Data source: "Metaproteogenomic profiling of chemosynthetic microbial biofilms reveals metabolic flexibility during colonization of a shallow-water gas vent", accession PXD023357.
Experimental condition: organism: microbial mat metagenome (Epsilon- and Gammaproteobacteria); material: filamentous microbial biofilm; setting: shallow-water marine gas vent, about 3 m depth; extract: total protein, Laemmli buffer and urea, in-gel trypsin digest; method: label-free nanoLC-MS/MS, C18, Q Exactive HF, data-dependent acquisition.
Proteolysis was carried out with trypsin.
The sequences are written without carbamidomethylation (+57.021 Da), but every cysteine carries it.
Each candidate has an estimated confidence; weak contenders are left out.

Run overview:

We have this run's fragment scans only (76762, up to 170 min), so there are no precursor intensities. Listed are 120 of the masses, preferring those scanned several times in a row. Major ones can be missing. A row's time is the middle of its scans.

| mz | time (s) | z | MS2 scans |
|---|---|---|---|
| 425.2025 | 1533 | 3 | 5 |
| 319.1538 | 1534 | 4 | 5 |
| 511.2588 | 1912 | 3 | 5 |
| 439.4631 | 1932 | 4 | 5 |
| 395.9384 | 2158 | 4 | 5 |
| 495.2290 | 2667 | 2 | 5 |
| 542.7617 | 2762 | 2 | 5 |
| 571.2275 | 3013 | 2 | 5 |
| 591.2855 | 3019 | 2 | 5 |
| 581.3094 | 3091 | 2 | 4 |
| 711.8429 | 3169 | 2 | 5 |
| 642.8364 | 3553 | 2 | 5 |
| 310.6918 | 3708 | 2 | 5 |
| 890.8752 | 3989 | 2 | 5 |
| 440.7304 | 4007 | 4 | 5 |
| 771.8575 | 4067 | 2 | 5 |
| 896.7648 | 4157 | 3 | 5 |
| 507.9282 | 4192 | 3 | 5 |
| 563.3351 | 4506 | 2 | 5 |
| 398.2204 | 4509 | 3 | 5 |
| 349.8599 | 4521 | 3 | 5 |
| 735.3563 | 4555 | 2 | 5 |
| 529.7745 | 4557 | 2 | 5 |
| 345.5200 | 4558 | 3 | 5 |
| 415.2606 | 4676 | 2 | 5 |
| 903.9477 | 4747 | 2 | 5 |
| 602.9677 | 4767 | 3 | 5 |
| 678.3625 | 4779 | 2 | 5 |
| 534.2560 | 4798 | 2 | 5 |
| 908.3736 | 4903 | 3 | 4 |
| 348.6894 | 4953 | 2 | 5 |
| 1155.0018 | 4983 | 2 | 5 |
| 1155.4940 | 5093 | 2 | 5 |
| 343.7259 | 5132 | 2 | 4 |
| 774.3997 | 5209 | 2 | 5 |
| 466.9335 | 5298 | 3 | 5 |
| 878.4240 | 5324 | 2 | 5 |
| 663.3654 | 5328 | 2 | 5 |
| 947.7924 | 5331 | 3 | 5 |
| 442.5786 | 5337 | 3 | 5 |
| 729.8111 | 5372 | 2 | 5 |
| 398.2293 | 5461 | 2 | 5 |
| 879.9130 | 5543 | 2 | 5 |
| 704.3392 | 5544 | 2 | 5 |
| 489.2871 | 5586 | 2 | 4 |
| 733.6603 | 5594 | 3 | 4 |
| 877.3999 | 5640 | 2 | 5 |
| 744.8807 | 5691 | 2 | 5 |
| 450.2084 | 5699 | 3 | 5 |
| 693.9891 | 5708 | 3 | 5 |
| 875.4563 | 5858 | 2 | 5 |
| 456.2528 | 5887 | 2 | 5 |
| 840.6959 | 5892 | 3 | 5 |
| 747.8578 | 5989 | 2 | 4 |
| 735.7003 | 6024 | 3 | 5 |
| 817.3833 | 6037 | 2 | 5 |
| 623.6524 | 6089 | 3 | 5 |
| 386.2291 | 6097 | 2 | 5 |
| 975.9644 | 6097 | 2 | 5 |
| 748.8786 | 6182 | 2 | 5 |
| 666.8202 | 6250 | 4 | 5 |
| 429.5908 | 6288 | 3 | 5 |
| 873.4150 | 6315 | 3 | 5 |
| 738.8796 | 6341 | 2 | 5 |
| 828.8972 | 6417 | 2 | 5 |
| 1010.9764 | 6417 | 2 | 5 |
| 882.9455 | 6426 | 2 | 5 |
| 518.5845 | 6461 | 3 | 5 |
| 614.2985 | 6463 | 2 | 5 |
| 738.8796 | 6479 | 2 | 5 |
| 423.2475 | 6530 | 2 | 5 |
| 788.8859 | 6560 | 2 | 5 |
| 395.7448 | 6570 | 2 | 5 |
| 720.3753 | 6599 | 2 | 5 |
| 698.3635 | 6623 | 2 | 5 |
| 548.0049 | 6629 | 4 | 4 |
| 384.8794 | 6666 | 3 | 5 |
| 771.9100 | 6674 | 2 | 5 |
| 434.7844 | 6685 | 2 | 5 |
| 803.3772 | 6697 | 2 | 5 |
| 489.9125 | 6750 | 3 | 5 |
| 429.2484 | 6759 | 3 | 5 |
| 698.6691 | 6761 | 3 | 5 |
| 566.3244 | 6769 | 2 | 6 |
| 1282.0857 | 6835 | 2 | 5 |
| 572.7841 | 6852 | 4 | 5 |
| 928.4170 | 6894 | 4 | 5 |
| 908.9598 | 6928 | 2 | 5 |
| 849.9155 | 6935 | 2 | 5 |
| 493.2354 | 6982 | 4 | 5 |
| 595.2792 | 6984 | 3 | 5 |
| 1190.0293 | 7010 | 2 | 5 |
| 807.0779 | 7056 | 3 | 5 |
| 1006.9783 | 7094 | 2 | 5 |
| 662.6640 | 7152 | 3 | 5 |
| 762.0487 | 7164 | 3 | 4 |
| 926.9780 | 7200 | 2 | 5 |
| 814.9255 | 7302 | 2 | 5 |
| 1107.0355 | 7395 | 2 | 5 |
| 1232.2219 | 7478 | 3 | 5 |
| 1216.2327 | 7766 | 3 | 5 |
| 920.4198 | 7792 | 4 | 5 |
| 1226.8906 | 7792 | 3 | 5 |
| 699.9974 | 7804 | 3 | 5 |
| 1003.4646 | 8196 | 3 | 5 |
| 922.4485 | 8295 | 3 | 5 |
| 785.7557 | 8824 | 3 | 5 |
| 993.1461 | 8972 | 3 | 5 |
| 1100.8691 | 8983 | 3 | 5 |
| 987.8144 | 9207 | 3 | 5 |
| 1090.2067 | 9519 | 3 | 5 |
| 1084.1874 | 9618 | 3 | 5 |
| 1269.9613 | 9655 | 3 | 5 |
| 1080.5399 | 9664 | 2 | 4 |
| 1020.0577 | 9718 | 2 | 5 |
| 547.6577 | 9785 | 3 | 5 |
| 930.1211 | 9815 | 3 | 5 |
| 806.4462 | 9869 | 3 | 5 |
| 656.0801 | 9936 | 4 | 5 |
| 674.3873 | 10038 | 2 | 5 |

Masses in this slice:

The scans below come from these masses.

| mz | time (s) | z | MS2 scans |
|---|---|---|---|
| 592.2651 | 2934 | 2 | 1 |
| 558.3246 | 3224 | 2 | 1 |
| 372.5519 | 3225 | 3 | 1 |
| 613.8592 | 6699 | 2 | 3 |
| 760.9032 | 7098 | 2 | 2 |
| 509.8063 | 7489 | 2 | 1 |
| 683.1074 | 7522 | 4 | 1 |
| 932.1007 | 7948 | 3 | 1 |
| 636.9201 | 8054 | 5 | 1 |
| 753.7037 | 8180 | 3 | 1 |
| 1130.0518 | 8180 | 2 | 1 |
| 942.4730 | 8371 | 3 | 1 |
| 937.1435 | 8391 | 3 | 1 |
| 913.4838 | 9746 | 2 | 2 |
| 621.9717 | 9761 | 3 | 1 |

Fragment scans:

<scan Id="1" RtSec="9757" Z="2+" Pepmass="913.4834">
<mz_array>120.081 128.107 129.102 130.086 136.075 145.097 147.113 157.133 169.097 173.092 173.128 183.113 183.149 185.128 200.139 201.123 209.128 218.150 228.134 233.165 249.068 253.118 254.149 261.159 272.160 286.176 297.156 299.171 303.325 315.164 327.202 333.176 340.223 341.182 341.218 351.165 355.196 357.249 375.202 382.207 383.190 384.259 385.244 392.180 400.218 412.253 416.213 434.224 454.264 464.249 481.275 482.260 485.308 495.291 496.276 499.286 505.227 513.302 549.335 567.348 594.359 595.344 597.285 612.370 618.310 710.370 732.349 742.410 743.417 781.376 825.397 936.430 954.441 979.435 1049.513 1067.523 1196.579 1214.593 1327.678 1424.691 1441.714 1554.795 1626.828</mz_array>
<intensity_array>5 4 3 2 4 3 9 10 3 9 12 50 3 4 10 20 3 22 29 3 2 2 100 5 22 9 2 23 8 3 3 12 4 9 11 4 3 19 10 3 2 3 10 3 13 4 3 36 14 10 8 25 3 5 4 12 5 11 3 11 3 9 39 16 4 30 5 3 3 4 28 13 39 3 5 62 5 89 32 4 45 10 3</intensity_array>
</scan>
Interpretation: VTALNLFLEDLYTDAK
Confidence: 0.99
Peaks accounted for:
mz,ion
120.081,imm. F
129.102,y1-H2O
130.086,y1-NH3
136.075,imm. Y
145.097,int TA-CO
147.113,y1
157.133,int AL-CO
173.092,int TA
173.128,a2
183.113,b2-H2O
185.128,int AL
200.139,y2-H2O
201.123,b2
218.150,y2
228.134,int LN
233.165,int LF-CO
254.149,b3-H2O
261.159,int LF
272.160,b3
286.176,int TAL
299.171,int ALN
315.164,y3-H2O
333.176,y3
341.218,int LNL
357.249,a4
375.202,int NLF
385.244,b4
392.180,int DLY
400.218,int TALN
412.253,int ALNL
416.213,y4-H2O
434.224,y4
481.275,b5-H2O
482.260,b5-NH3
499.286,b5
505.227,int FLED
594.359,b6-H2O
595.344,b6-NH3
597.285,y5
612.370,b6
710.370,y6
742.410,b7-NH3
825.397,y7
936.430,y8-H2O
954.441,y8
1049.513,y9-H2O
1067.523,y9
1196.579,y10-H2O
1214.593,y10
1327.678,y11
1424.691,y12-NH3
1441.714,y12
1554.795,y13

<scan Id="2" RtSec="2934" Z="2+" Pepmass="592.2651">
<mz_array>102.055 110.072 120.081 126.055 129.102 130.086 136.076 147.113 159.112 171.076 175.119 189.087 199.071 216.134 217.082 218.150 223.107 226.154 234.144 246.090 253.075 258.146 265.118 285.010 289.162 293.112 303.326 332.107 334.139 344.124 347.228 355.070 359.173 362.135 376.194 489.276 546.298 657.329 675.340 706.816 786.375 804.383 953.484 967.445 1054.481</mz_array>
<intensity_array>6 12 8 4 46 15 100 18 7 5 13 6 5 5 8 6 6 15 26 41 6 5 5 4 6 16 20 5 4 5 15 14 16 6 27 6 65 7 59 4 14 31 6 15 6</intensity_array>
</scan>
Interpretation: ESYEEGLSNR
Confidence: 0.99
Peaks accounted for:
mz,ion
102.055,a1
136.076,imm. Y
175.119,y1
189.087,a2
199.071,b2-H2O
217.082,b2
258.146,int GLS
265.118,int YE-CO
289.162,y2
293.112,int YE
362.135,b3-H2O
376.194,y3
489.276,y4
546.298,y5
657.329,y6-H2O
675.340,y6
786.375,y7-H2O
804.383,y7
967.445,y8
1054.481,y9

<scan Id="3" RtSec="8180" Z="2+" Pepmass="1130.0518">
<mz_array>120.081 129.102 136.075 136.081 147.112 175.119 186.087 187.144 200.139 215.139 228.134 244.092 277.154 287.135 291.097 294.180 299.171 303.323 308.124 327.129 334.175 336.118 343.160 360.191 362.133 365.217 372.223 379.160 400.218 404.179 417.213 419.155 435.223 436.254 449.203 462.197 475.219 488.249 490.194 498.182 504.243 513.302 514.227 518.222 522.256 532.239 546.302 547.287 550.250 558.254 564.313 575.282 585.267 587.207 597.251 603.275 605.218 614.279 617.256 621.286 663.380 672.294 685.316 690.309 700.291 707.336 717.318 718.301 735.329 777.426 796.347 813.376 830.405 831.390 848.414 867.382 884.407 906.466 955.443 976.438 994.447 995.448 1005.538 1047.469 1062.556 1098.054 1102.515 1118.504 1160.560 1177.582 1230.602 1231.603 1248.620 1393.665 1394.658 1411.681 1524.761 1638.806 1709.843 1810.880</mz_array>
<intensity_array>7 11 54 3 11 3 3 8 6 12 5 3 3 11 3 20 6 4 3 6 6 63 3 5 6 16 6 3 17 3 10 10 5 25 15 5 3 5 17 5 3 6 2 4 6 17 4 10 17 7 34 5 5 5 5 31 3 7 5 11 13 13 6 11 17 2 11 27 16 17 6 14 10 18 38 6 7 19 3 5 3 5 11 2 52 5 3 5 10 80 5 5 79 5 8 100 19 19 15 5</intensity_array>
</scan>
Interpretation: DGYLTANIYAN(+0.98)GVENVQAAFK
Confidence: 0.99
Peaks accounted for:
mz,ion
120.081,imm. F
129.102,y1-H2O
136.075,imm. Y
147.112,y1
186.087,int AN
187.144,int LT-CO
200.139,int NI-CO
215.139,int LT
228.134,int NI
244.092,int EN
277.154,y2-NH3
287.135,int TAN
294.180,y2
299.171,int ANI
308.124,a3
334.175,int GYL
336.118,b3
343.160,int VEN
365.217,y3
400.218,int LTAN
435.223,int GYLT
436.254,y4
449.203,b4
522.256,a5
532.239,b5-H2O
547.287,y5-NH3
550.250,b5
564.313,y5
603.275,b6-H2O
621.286,b6
663.380,y6
707.336,a7
717.318,b7-H2O
718.301,b7-NH3
735.329,b7
777.426,y7
830.405,b8-H2O
831.390,b8-NH3
848.414,b8
906.466,y8
994.447,b9-NH3
1005.538,y9
1062.556,y10
1160.560,y11-NH3
1177.582,y11
1230.602,y12-H2O
1231.603,y12-NH3
1248.620,y12
1393.665,y13-H2O
1394.658,y13-NH3
1411.681,y13
1524.761,y14
1638.806,y15
1709.843,y16
1810.880,y17

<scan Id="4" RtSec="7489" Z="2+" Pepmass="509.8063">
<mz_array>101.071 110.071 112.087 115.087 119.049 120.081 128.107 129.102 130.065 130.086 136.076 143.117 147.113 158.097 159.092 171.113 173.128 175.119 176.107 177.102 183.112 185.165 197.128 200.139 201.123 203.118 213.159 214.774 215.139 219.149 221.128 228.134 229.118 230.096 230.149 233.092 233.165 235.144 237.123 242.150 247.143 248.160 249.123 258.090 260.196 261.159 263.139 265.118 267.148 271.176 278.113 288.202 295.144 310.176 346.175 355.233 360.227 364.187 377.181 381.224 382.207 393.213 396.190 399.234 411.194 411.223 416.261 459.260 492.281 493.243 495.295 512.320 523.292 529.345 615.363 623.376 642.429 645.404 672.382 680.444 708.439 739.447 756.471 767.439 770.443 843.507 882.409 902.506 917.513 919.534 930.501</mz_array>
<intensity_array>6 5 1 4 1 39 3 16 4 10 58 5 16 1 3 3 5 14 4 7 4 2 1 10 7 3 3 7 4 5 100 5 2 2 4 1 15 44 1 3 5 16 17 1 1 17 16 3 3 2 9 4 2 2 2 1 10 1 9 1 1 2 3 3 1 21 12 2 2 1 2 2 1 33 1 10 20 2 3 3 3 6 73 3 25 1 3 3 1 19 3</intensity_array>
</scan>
Interpretation: VYNILQLR
Confidence: 0.99
Peaks accounted for:
mz,ion
101.071,imm. Q
112.087,imm. R-NH3
136.076,imm. Y
175.119,y1
235.144,a2
263.139,b2
271.176,y2-NH3
288.202,y2
355.233,int ILQ
377.181,b3
399.234,y3-NH3
416.261,y3
512.320,y4-NH3
529.345,y4
642.429,y5
739.447,y6-NH3
756.471,y6
902.506,y7-NH3
919.534,y7

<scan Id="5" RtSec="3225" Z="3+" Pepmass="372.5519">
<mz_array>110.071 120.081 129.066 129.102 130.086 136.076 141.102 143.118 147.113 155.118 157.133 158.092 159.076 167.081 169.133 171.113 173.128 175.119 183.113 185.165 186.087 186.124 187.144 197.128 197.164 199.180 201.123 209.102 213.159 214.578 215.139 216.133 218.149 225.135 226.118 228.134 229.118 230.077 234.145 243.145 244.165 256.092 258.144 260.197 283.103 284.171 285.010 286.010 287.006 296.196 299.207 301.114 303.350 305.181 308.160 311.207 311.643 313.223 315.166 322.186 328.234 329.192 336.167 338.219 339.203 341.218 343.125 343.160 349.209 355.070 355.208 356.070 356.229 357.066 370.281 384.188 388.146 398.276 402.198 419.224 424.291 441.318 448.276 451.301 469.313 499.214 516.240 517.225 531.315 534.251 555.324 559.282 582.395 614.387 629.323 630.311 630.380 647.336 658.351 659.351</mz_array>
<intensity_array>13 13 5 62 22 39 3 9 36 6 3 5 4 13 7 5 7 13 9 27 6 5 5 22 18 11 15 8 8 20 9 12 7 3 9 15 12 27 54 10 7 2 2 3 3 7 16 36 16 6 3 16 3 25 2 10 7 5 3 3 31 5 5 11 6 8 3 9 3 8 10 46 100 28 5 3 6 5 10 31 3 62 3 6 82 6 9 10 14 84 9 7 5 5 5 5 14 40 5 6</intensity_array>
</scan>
Interpretation: KGGLILDNASK
Confidence: 0.99
Peaks accounted for:
mz,ion
129.102,y1-H2O
130.086,y1-NH3
147.113,y1
186.124,b2
216.133,y2-H2O
225.135,b3-H2O
226.118,b3-NH3
228.134,int GGL
234.145,y2
243.145,b3
301.114,int DNA
305.181,y3
315.166,y6-H2O^2
328.234,a4
338.219,b4-H2O
339.203,b4-NH3
341.218,int GGLI
343.160,int LDN
356.229,b4
388.146,int DNAS
402.198,y4-NH3
419.224,y4
441.318,a5
451.301,b5-H2O
469.313,b5
516.240,y5-H2O
517.225,y5-NH3
534.251,y5
582.395,b6
629.323,y6-H2O
630.311,y6-NH3
647.336,y6

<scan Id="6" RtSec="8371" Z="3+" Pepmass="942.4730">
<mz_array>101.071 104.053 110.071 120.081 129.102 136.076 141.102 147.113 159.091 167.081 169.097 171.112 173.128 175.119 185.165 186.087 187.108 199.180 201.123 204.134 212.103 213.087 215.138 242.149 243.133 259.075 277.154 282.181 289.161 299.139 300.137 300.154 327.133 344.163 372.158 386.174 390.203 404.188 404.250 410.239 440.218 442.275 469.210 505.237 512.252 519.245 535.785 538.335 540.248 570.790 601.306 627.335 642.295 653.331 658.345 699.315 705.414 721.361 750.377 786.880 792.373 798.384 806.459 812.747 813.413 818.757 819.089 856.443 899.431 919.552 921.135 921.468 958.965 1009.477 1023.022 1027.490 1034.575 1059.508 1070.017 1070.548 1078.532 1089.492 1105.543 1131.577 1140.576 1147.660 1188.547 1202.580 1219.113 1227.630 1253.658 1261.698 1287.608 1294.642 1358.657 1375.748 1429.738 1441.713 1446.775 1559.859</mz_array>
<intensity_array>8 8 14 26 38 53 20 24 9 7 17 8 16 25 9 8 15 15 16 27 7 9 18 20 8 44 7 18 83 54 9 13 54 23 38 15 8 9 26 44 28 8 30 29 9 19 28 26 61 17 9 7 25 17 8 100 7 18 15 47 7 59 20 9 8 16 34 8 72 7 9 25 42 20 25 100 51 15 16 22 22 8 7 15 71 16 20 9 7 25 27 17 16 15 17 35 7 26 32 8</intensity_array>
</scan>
Interpretation: (-17.03)-QM(+15.99)IPALQKPSYANMIIQTVGHTDNR
Confidence: 0.99
Peaks accounted for:
mz,ion
101.071,imm. Q
104.053,imm. M
110.071,imm. H
136.076,imm. Y
141.102,int PA-CO
169.097,int PA
173.128,int TV-CO
175.119,y1
186.087,int AN
201.123,int TV
242.149,int LQ
259.075,b2
282.181,int IPA
289.161,y2
344.163,a3
372.158,b3
386.174,y3-H2O
404.188,y3
410.239,int PALQ
469.210,b4
505.237,y4
512.252,a5
538.335,int PALQK
540.248,b5
570.790,y10^2
627.335,y11^2
642.295,y5
653.331,b6
699.315,y6
721.361,b13^2
786.880,b14^2
798.384,y7
818.757,y22^3
819.089,y22^3 13C
899.431,y8
921.135,precursor-CH4SO^3
921.468,precursor-CH4SO^3 13C
958.965,y17^2
1009.477,y9-H2O
1023.022,y18^2
1027.490,y9
1078.532,y19-NH3^2
1140.576,y10
1219.113,y22-NH3^2
1227.630,y22^2
1253.658,y11
1441.713,b13

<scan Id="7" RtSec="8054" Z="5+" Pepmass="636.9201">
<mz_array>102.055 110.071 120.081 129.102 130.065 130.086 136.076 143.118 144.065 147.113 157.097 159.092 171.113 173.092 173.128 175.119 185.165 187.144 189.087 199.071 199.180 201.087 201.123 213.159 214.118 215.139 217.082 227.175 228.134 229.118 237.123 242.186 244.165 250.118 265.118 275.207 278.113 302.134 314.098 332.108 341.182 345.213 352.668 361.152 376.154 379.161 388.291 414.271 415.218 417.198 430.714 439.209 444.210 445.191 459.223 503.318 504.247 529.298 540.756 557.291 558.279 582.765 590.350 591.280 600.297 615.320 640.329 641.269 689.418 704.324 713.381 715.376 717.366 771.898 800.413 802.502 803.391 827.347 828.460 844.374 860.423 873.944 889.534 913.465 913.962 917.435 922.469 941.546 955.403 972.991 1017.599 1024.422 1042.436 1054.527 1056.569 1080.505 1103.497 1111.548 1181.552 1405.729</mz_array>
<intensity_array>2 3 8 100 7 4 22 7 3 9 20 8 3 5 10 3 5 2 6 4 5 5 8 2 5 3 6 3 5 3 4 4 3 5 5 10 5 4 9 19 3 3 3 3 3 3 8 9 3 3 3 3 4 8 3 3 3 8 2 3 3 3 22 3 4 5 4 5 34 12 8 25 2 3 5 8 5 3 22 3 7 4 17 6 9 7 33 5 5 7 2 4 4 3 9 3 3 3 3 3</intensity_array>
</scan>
Interpretation: GVAEEDIMINYTPFGHADW(+15.99)QSIVSDIKK selected as M+1
Confidence: 0.85
Competing matches: other (0.15)
Peaks accounted for:
mz,ion
102.055,imm. E
110.071,imm. H
120.081,imm. F
129.102,a2
130.086,y1-NH3
136.076,imm. Y
143.118,int VA-CO
147.113,y1
157.097,b2
159.092,imm. W
171.113,int VA
173.092,int AE-CO
173.128,int SI-CO
185.165,int IV-CO
201.087,int AE
201.123,int SI
213.159,int IV
228.134,b3
229.118,int DI
237.123,int YT-CO
242.186,int IK
250.118,int NY-CO
265.118,int YT
275.207,y2
278.113,int NY
302.134,int VSD
345.213,y6^2
361.152,int NYT-H2O
379.161,int NYT
388.291,y3
415.218,int IVSD
439.209,int PFGH
503.318,y4
590.350,y5
615.320,y16^3
689.418,y6
771.898,y13^2
800.413,y14^2
802.502,y7
873.944,y15^2
889.534,y8
913.465,y16-H2O^2
913.962,y16-NH3^2
922.469,y16^2
972.991,y17^2
1017.599,y9
1054.527,y18^2
1111.548,y19^2
1405.729,y12

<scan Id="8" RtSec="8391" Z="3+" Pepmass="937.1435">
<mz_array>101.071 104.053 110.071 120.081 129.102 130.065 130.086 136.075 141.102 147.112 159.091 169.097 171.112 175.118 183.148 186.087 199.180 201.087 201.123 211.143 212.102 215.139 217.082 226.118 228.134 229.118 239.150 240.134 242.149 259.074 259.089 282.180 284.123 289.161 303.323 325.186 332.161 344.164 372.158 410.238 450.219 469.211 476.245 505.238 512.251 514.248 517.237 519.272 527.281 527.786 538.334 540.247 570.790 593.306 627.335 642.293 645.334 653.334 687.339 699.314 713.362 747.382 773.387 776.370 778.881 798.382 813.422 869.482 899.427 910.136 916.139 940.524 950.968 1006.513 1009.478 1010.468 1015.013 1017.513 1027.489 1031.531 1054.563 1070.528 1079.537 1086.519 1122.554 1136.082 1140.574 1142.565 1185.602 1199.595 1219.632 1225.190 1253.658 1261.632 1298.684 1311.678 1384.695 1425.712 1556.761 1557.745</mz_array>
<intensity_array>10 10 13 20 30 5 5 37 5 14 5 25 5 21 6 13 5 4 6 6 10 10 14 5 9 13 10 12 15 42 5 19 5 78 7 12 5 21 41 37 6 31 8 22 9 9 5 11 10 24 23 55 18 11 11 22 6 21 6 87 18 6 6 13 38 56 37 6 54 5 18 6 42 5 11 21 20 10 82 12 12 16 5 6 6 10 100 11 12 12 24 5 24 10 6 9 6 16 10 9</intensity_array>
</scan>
Against scan 6, the neutral mass is about 15.99 Da lighter. The peaks in common include that scan's y6, y7, y8, y9, y10, y10^2, y11 and y11^2. Moved by the same mass, divided by the ion's charge: scan 6's b13 to 1425.712, b13^2 to 713.362, b14^2 to 778.881.
Interpretation: (-17.03)-QMIPALQKPSYANMIIQTVGHTDNR
Confidence: 0.99
Peaks accounted for:
mz,ion
101.071,imm. Q
104.053,imm. M
110.071,imm. H
136.075,imm. Y
141.102,int PA-CO
169.097,int PA
175.118,y1
183.148,int IP-CO
186.087,int AN
201.123,int TV
211.143,int IP
217.082,int TD
242.149,int LQ
282.180,int IPA
289.161,y2
410.238,int PALQ
450.219,y8^2
505.238,y4
514.248,y9^2
538.334,int PALQK
570.790,y10^2
627.335,y11^2
642.293,y5
699.314,y6
713.362,b13^2
747.382,b7-H2O
778.881,b14^2
798.382,y7
899.427,y8
1006.513,b18^2
1009.478,y9-H2O
1010.468,y9-NH3
1027.489,y9
1122.554,y10-H2O
1140.574,y10
1253.658,y11
1311.678,b12
1384.695,y12
1425.712,b13
1556.761,b14

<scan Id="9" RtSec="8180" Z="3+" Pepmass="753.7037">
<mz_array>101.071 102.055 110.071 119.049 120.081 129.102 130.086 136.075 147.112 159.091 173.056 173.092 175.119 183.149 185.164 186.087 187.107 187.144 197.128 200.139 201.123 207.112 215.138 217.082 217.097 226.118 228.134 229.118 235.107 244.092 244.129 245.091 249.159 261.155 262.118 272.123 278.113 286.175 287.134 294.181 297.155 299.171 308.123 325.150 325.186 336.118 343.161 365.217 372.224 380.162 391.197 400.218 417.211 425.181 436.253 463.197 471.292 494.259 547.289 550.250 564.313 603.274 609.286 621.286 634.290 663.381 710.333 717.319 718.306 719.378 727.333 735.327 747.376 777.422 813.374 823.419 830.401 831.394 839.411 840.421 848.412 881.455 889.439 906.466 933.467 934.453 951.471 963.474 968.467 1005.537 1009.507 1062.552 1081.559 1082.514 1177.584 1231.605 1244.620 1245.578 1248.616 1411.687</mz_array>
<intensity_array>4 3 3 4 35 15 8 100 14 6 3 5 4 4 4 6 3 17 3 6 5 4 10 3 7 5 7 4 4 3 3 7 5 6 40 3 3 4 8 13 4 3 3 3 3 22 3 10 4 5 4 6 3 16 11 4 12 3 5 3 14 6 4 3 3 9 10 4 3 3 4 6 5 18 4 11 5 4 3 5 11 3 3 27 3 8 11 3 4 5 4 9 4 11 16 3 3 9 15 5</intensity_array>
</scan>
The same neutral mass as scan 3, in a different charge state and at about the same time. Shared peaks include scan 3's y6, y7, y8, y9, y10, y11, y12 and y13.
Interpretation: DGYLTANIYAN(+0.98)GVENVQAAFK
Confidence: 0.99
Peaks accounted for:
mz,ion
101.071,imm. Q
102.055,imm. E
120.081,imm. F
129.102,y1-H2O
130.086,y1-NH3
136.075,imm. Y
147.112,y1
173.056,b2
173.092,int TA
186.087,int AN
187.144,int LT-CO
197.128,int LT-H2O
200.139,int NI-CO
201.123,int VE-CO
207.112,int YA-CO
215.138,int LT
228.134,int NI
229.118,int VE
235.107,int YA
244.092,int EN
272.123,int N(+0.98)GV
286.175,int LTA
287.134,int TAN
294.181,y2
299.171,int ANI
308.123,a3
325.150,int VEN-H2O
336.118,b3
343.161,int VEN
365.217,y3
391.197,int NIY
400.218,int LTAN
436.253,y4
547.289,y5-NH3
550.250,b5
564.313,y5
603.274,b6-H2O
621.286,b6
663.381,y6
717.319,b7-H2O
718.306,b7-NH3
735.327,b7
777.422,y7
830.401,b8-H2O
831.394,b8-NH3
848.412,b8
889.439,y8-NH3
906.466,y8
1005.537,y9
1062.552,y10
1082.514,b10
1177.584,y11
1248.616,y12
1411.687,y13

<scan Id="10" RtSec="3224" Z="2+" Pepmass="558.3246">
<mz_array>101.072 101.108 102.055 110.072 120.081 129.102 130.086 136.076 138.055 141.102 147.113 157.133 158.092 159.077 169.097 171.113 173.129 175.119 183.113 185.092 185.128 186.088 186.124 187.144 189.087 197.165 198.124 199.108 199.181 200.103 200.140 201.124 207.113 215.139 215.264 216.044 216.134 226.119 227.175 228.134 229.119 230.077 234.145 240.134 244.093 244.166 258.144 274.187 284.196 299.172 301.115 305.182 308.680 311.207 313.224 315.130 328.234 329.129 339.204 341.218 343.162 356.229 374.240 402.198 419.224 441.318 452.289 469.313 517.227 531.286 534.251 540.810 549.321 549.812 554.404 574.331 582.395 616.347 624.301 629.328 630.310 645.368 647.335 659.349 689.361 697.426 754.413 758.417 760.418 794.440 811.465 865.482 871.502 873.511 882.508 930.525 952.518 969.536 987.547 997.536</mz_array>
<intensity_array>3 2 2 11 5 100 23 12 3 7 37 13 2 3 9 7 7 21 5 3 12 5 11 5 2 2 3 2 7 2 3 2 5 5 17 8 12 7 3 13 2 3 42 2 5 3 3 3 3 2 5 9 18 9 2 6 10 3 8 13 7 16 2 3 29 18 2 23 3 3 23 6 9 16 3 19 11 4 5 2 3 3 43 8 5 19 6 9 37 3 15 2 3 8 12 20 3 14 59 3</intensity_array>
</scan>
The same neutral mass as scan 5, at another charge and at about the same time. Shared peaks include scan 5's b5, b6, y1, y2, y3, y4, y5 and y6.
Interpretation: KGGLILDNASK
Confidence: 0.99
Peaks accounted for:
mz,ion
101.108,a1
129.102,y1-H2O
130.086,y1-NH3
147.113,y1
158.092,int NA-CO
159.077,int AS
169.097,b2-NH3
171.113,int GL
186.088,int NA
186.124,b2
199.181,int LI-CO
201.124,int LD-CO
216.134,y2-H2O
226.119,b3-NH3
227.175,int LI
228.134,int GGL
229.119,int LD
230.077,int DN
234.145,y2
284.196,int GLI
301.115,int DNA
305.182,y3
328.234,a4
339.204,b4-NH3
341.218,int GGLI
343.162,int LDN
356.229,b4
402.198,y4-NH3
419.224,y4
441.318,a5
452.289,b5-NH3
469.313,b5
517.227,y5-NH3
534.251,y5
549.321,precursor-H2O^2
549.812,precursor-NH3^2
554.404,a6
582.395,b6
629.328,y6-H2O
630.310,y6-NH3
647.335,y6
697.426,b7
760.418,y7
794.440,b8-NH3
811.465,b8
865.482,b9-NH3
873.511,y8
882.508,b9
930.525,y9
952.518,b10-NH3
969.536,b10
987.547,y10

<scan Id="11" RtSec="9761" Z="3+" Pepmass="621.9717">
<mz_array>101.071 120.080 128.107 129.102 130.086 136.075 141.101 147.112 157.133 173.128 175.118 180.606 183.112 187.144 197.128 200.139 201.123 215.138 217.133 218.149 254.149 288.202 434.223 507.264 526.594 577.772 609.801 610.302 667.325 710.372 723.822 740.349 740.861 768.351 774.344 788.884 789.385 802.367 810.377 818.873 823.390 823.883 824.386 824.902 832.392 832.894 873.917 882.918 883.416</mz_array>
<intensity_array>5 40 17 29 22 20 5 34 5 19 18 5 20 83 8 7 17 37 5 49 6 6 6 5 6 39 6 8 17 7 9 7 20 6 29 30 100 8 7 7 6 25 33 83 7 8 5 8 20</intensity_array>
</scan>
Interpretation: VTALNLFLEDLYTDAK plus a calcium ion in place of two protons (+37.947 Da), site not determined
Confidence: 0.40
Competing matches: other (0.60)
Peaks accounted for:
mz,ion
120.080,imm. F
129.102,y1-H2O
130.086,y1-NH3
136.075,imm. Y
147.112,y1
173.128,a2
183.112,b2-H2O
200.139,y2-H2O
201.123,b2
218.149,y2
254.149,b3-H2O
434.223,y4
710.372,y6
823.390,y14-H2O^2
823.883,y14-NH3^2
824.386,y14-NH3^2 13C
832.392,y14^2
832.894,y14^2 13C
873.917,y15-H2O^2
882.918,y15^2

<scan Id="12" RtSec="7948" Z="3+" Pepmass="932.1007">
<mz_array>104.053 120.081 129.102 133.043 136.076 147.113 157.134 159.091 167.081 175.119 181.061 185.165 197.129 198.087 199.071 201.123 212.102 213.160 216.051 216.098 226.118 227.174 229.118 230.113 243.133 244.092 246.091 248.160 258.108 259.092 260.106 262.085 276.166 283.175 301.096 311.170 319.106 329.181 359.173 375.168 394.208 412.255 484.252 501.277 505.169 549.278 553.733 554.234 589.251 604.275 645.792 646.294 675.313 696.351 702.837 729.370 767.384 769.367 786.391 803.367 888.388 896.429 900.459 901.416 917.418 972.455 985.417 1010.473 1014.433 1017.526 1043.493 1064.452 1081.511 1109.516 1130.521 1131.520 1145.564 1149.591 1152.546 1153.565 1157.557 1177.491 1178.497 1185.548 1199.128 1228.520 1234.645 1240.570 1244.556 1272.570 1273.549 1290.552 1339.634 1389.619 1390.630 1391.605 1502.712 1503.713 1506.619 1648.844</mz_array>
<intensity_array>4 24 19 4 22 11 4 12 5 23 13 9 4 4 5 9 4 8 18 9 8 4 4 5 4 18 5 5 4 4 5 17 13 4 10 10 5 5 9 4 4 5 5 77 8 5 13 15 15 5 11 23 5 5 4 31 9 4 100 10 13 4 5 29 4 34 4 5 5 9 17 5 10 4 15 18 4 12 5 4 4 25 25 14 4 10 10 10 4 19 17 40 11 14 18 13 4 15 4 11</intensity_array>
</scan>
Interpretation: DRPFEENPSISPSWAANEAFIM(+15.99)NR
Confidence: 0.90
Peaks accounted for:
mz,ion
104.053,imm. M
120.081,imm. F
159.091,imm. W
175.119,y1
549.278,y4
696.351,y5
767.384,y6
888.388,b7
896.429,y7
1010.473,y8
1081.511,y9
1131.520,y20-NH3^2
1152.546,y10
1157.557,a10
1185.548,b10
1244.556,b22-H2O^2
1272.570,b11
Probably mixed in: NMITGAAQM(+15.99)DGAILVCSAADGPMPQTR, 3+, precursor 931.43. Ions: b2 246.091, y2 276.166, b3 359.173, y4 501.277, y6 729.370, y7 786.391, y8 901.416, y9 972.455, y10 1043.493, y11 1130.521, b12 1177.491, y12 1290.552, y13 1389.619, y14 1502.712

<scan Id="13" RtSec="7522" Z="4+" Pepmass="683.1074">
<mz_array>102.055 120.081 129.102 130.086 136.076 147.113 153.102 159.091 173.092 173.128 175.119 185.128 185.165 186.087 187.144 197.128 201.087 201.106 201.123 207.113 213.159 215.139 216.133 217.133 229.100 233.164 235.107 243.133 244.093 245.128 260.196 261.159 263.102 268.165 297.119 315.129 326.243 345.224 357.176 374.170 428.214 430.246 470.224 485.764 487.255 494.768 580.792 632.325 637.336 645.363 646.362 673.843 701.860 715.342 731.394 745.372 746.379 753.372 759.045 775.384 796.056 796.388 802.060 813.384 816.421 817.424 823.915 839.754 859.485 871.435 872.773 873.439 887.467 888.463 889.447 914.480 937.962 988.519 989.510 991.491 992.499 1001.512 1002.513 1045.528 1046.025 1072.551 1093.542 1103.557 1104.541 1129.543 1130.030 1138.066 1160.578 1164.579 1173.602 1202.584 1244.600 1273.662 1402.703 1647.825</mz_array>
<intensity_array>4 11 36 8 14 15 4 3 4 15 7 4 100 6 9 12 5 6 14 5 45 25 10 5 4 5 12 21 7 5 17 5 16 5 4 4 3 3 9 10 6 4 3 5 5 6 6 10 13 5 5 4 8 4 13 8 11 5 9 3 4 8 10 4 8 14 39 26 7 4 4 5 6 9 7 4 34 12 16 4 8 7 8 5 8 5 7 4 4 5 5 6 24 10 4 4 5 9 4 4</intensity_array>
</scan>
Interpretation: LVIENASKPMPFELGDEKVNEEIK
Confidence: 0.99
Peaks accounted for:
mz,ion
102.055,imm. E
120.081,imm. F
129.102,y1-H2O
130.086,y1-NH3
147.113,y1
185.165,a2
186.087,int NA
201.106,int PM-CO
213.159,b2
215.139,int IE-CO
216.133,int SK
217.133,int PF-CO
229.100,int PM
243.133,int IE
244.093,int EN
245.128,int PF
260.196,y2
297.119,int ENA-H2O
315.129,int ENA
326.243,b3
357.176,int IEN
374.170,int PFE
428.214,int IENA
430.246,y7^2
485.764,y8-H2O^2
487.255,int PFEL
494.768,y8^2
580.792,y10^2
632.325,y5
637.336,y11^2
701.860,y12^2
715.342,int PMPFEL
731.394,y6
759.045,y20^3
775.384,y13^2
802.060,y21^3
823.915,y14^2
839.754,y22^3
859.485,y7
872.773,y23^3
937.962,y16^2
991.491,b18-NH3^2
1045.528,y18^2
1046.025,y18^2 13C
1103.557,y9
1129.543,y20-NH3^2
1138.066,y20^2
1160.578,y10
1202.584,y21^2
1273.662,y11
1402.703,y12

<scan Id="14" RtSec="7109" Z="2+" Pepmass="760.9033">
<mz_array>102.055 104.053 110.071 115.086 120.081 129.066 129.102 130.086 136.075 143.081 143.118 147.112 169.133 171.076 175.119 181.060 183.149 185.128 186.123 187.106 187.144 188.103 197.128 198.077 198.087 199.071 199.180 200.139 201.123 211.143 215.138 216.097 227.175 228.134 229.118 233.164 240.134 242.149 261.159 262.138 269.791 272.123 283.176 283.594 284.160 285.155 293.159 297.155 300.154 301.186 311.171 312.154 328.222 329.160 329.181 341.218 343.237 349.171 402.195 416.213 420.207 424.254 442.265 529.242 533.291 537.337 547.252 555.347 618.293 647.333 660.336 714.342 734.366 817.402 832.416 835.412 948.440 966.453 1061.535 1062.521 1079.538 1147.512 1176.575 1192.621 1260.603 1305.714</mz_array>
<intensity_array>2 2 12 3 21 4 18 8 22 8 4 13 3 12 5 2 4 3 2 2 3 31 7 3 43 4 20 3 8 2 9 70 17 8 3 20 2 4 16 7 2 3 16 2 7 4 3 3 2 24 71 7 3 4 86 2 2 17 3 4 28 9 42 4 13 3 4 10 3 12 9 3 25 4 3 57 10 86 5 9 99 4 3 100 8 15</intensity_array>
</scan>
Interpretation: NTIIIMTSNIASDK
Confidence: 0.99
Peaks accounted for:
mz,ion
104.053,imm. M
129.102,y1-H2O
130.086,y1-NH3
147.112,y1
185.128,int IA
187.144,int TI-CO
188.103,a2
197.128,int TI-H2O
198.087,b2-H2O
199.071,b2-NH3
199.180,int II-CO
200.139,int NI-CO
215.138,int TI
216.097,b2
227.175,int II
228.134,int NI
262.138,y2
301.186,a3
311.171,b3-H2O
312.154,b3-NH3
328.222,int TII
329.181,b3
349.171,y3
402.195,y4-H2O
416.213,int TSNI
420.207,y4
424.254,b4-H2O
442.265,b4
533.291,y5
537.337,b5-H2O
555.347,b5
647.333,y6
734.366,y7
817.402,y8-H2O
835.412,y8
948.440,y9-H2O
966.453,y9
1061.535,y10-H2O
1079.538,y10
1192.621,y11
1305.714,y12

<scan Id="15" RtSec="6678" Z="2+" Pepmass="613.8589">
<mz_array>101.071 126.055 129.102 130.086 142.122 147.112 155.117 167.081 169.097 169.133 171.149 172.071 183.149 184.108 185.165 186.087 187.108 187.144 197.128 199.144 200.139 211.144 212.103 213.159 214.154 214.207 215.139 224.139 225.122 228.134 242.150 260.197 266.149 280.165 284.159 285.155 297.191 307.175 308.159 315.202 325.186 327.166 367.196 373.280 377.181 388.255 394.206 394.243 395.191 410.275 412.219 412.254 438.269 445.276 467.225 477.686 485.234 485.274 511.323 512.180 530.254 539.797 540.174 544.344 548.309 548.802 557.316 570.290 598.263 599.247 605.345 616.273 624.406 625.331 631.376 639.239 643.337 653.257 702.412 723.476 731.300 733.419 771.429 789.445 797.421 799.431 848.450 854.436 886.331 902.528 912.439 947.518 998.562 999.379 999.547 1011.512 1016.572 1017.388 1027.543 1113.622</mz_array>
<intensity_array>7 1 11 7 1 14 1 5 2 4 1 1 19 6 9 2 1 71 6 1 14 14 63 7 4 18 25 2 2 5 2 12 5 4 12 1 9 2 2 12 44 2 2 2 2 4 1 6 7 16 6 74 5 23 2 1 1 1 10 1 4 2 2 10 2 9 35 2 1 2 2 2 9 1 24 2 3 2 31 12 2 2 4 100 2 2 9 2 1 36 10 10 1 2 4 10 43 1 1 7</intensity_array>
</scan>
Interpretation: LPNISASVGQLK
Confidence: 0.99
Peaks accounted for:
mz,ion
101.071,imm. Q
129.102,y1-H2O
130.086,y1-NH3
147.112,y1
169.097,int SV-H2O
183.149,a2
184.108,int PN-CO
186.087,int GQ
187.108,int SV
200.139,int NI-CO
211.144,b2
212.103,int PN
214.154,int QL-CO
228.134,int NI
242.150,int QL
260.197,y2
285.155,int VGQ
297.191,a3
307.175,b3-H2O
308.159,b3-NH3
325.186,b3
388.255,y3
410.275,a4
412.219,int PNIS
438.269,b4
445.276,y4
544.344,y5
548.309,y11-H2O^2
548.802,y11-NH3^2
557.316,y11^2
570.290,int PNISAS
605.345,precursor-NH3^2
631.376,y6
702.412,y7
771.429,y8-H2O
789.445,y8
902.528,y9
998.562,y10-H2O
999.547,y10-NH3
1016.572,y10
1113.622,y11

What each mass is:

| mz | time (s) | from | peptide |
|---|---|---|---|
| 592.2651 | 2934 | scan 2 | ESYEEGLSNR |
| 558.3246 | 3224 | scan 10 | KGGLILDNASK |
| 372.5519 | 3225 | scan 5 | KGGLILDNASK |
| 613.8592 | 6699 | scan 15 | LPNISASVGQLK |
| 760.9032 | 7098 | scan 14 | NTIIIMTSNIASDK |
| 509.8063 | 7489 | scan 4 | VYNILQLR |
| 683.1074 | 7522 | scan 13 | LVIENASKPMPFELGDEKVNEEIK |
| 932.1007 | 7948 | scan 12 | DRPFEENPSISPSWAANEAFIM(+15.99)NR |
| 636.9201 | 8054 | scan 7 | GVAEEDIMINYTPFGHADW(+15.99)QSIVSDIKK selected as M+1 |
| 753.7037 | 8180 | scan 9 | DGYLTANIYAN(+0.98)GVENVQAAFK |
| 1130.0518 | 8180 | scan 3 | DGYLTANIYAN(+0.98)GVENVQAAFK |
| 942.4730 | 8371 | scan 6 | (-17.03)-QM(+15.99)IPALQKPSYANMIIQTVGHTDNR |
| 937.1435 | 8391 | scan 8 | (-17.03)-QMIPALQKPSYANMIIQTVGHTDNR |
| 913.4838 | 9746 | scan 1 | VTALNLFLEDLYTDAK |
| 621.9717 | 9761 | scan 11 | VTALNLFLEDLYTDAK + a calcium ion in place of two protons (+37.947 Da) (site open) (only a guess) |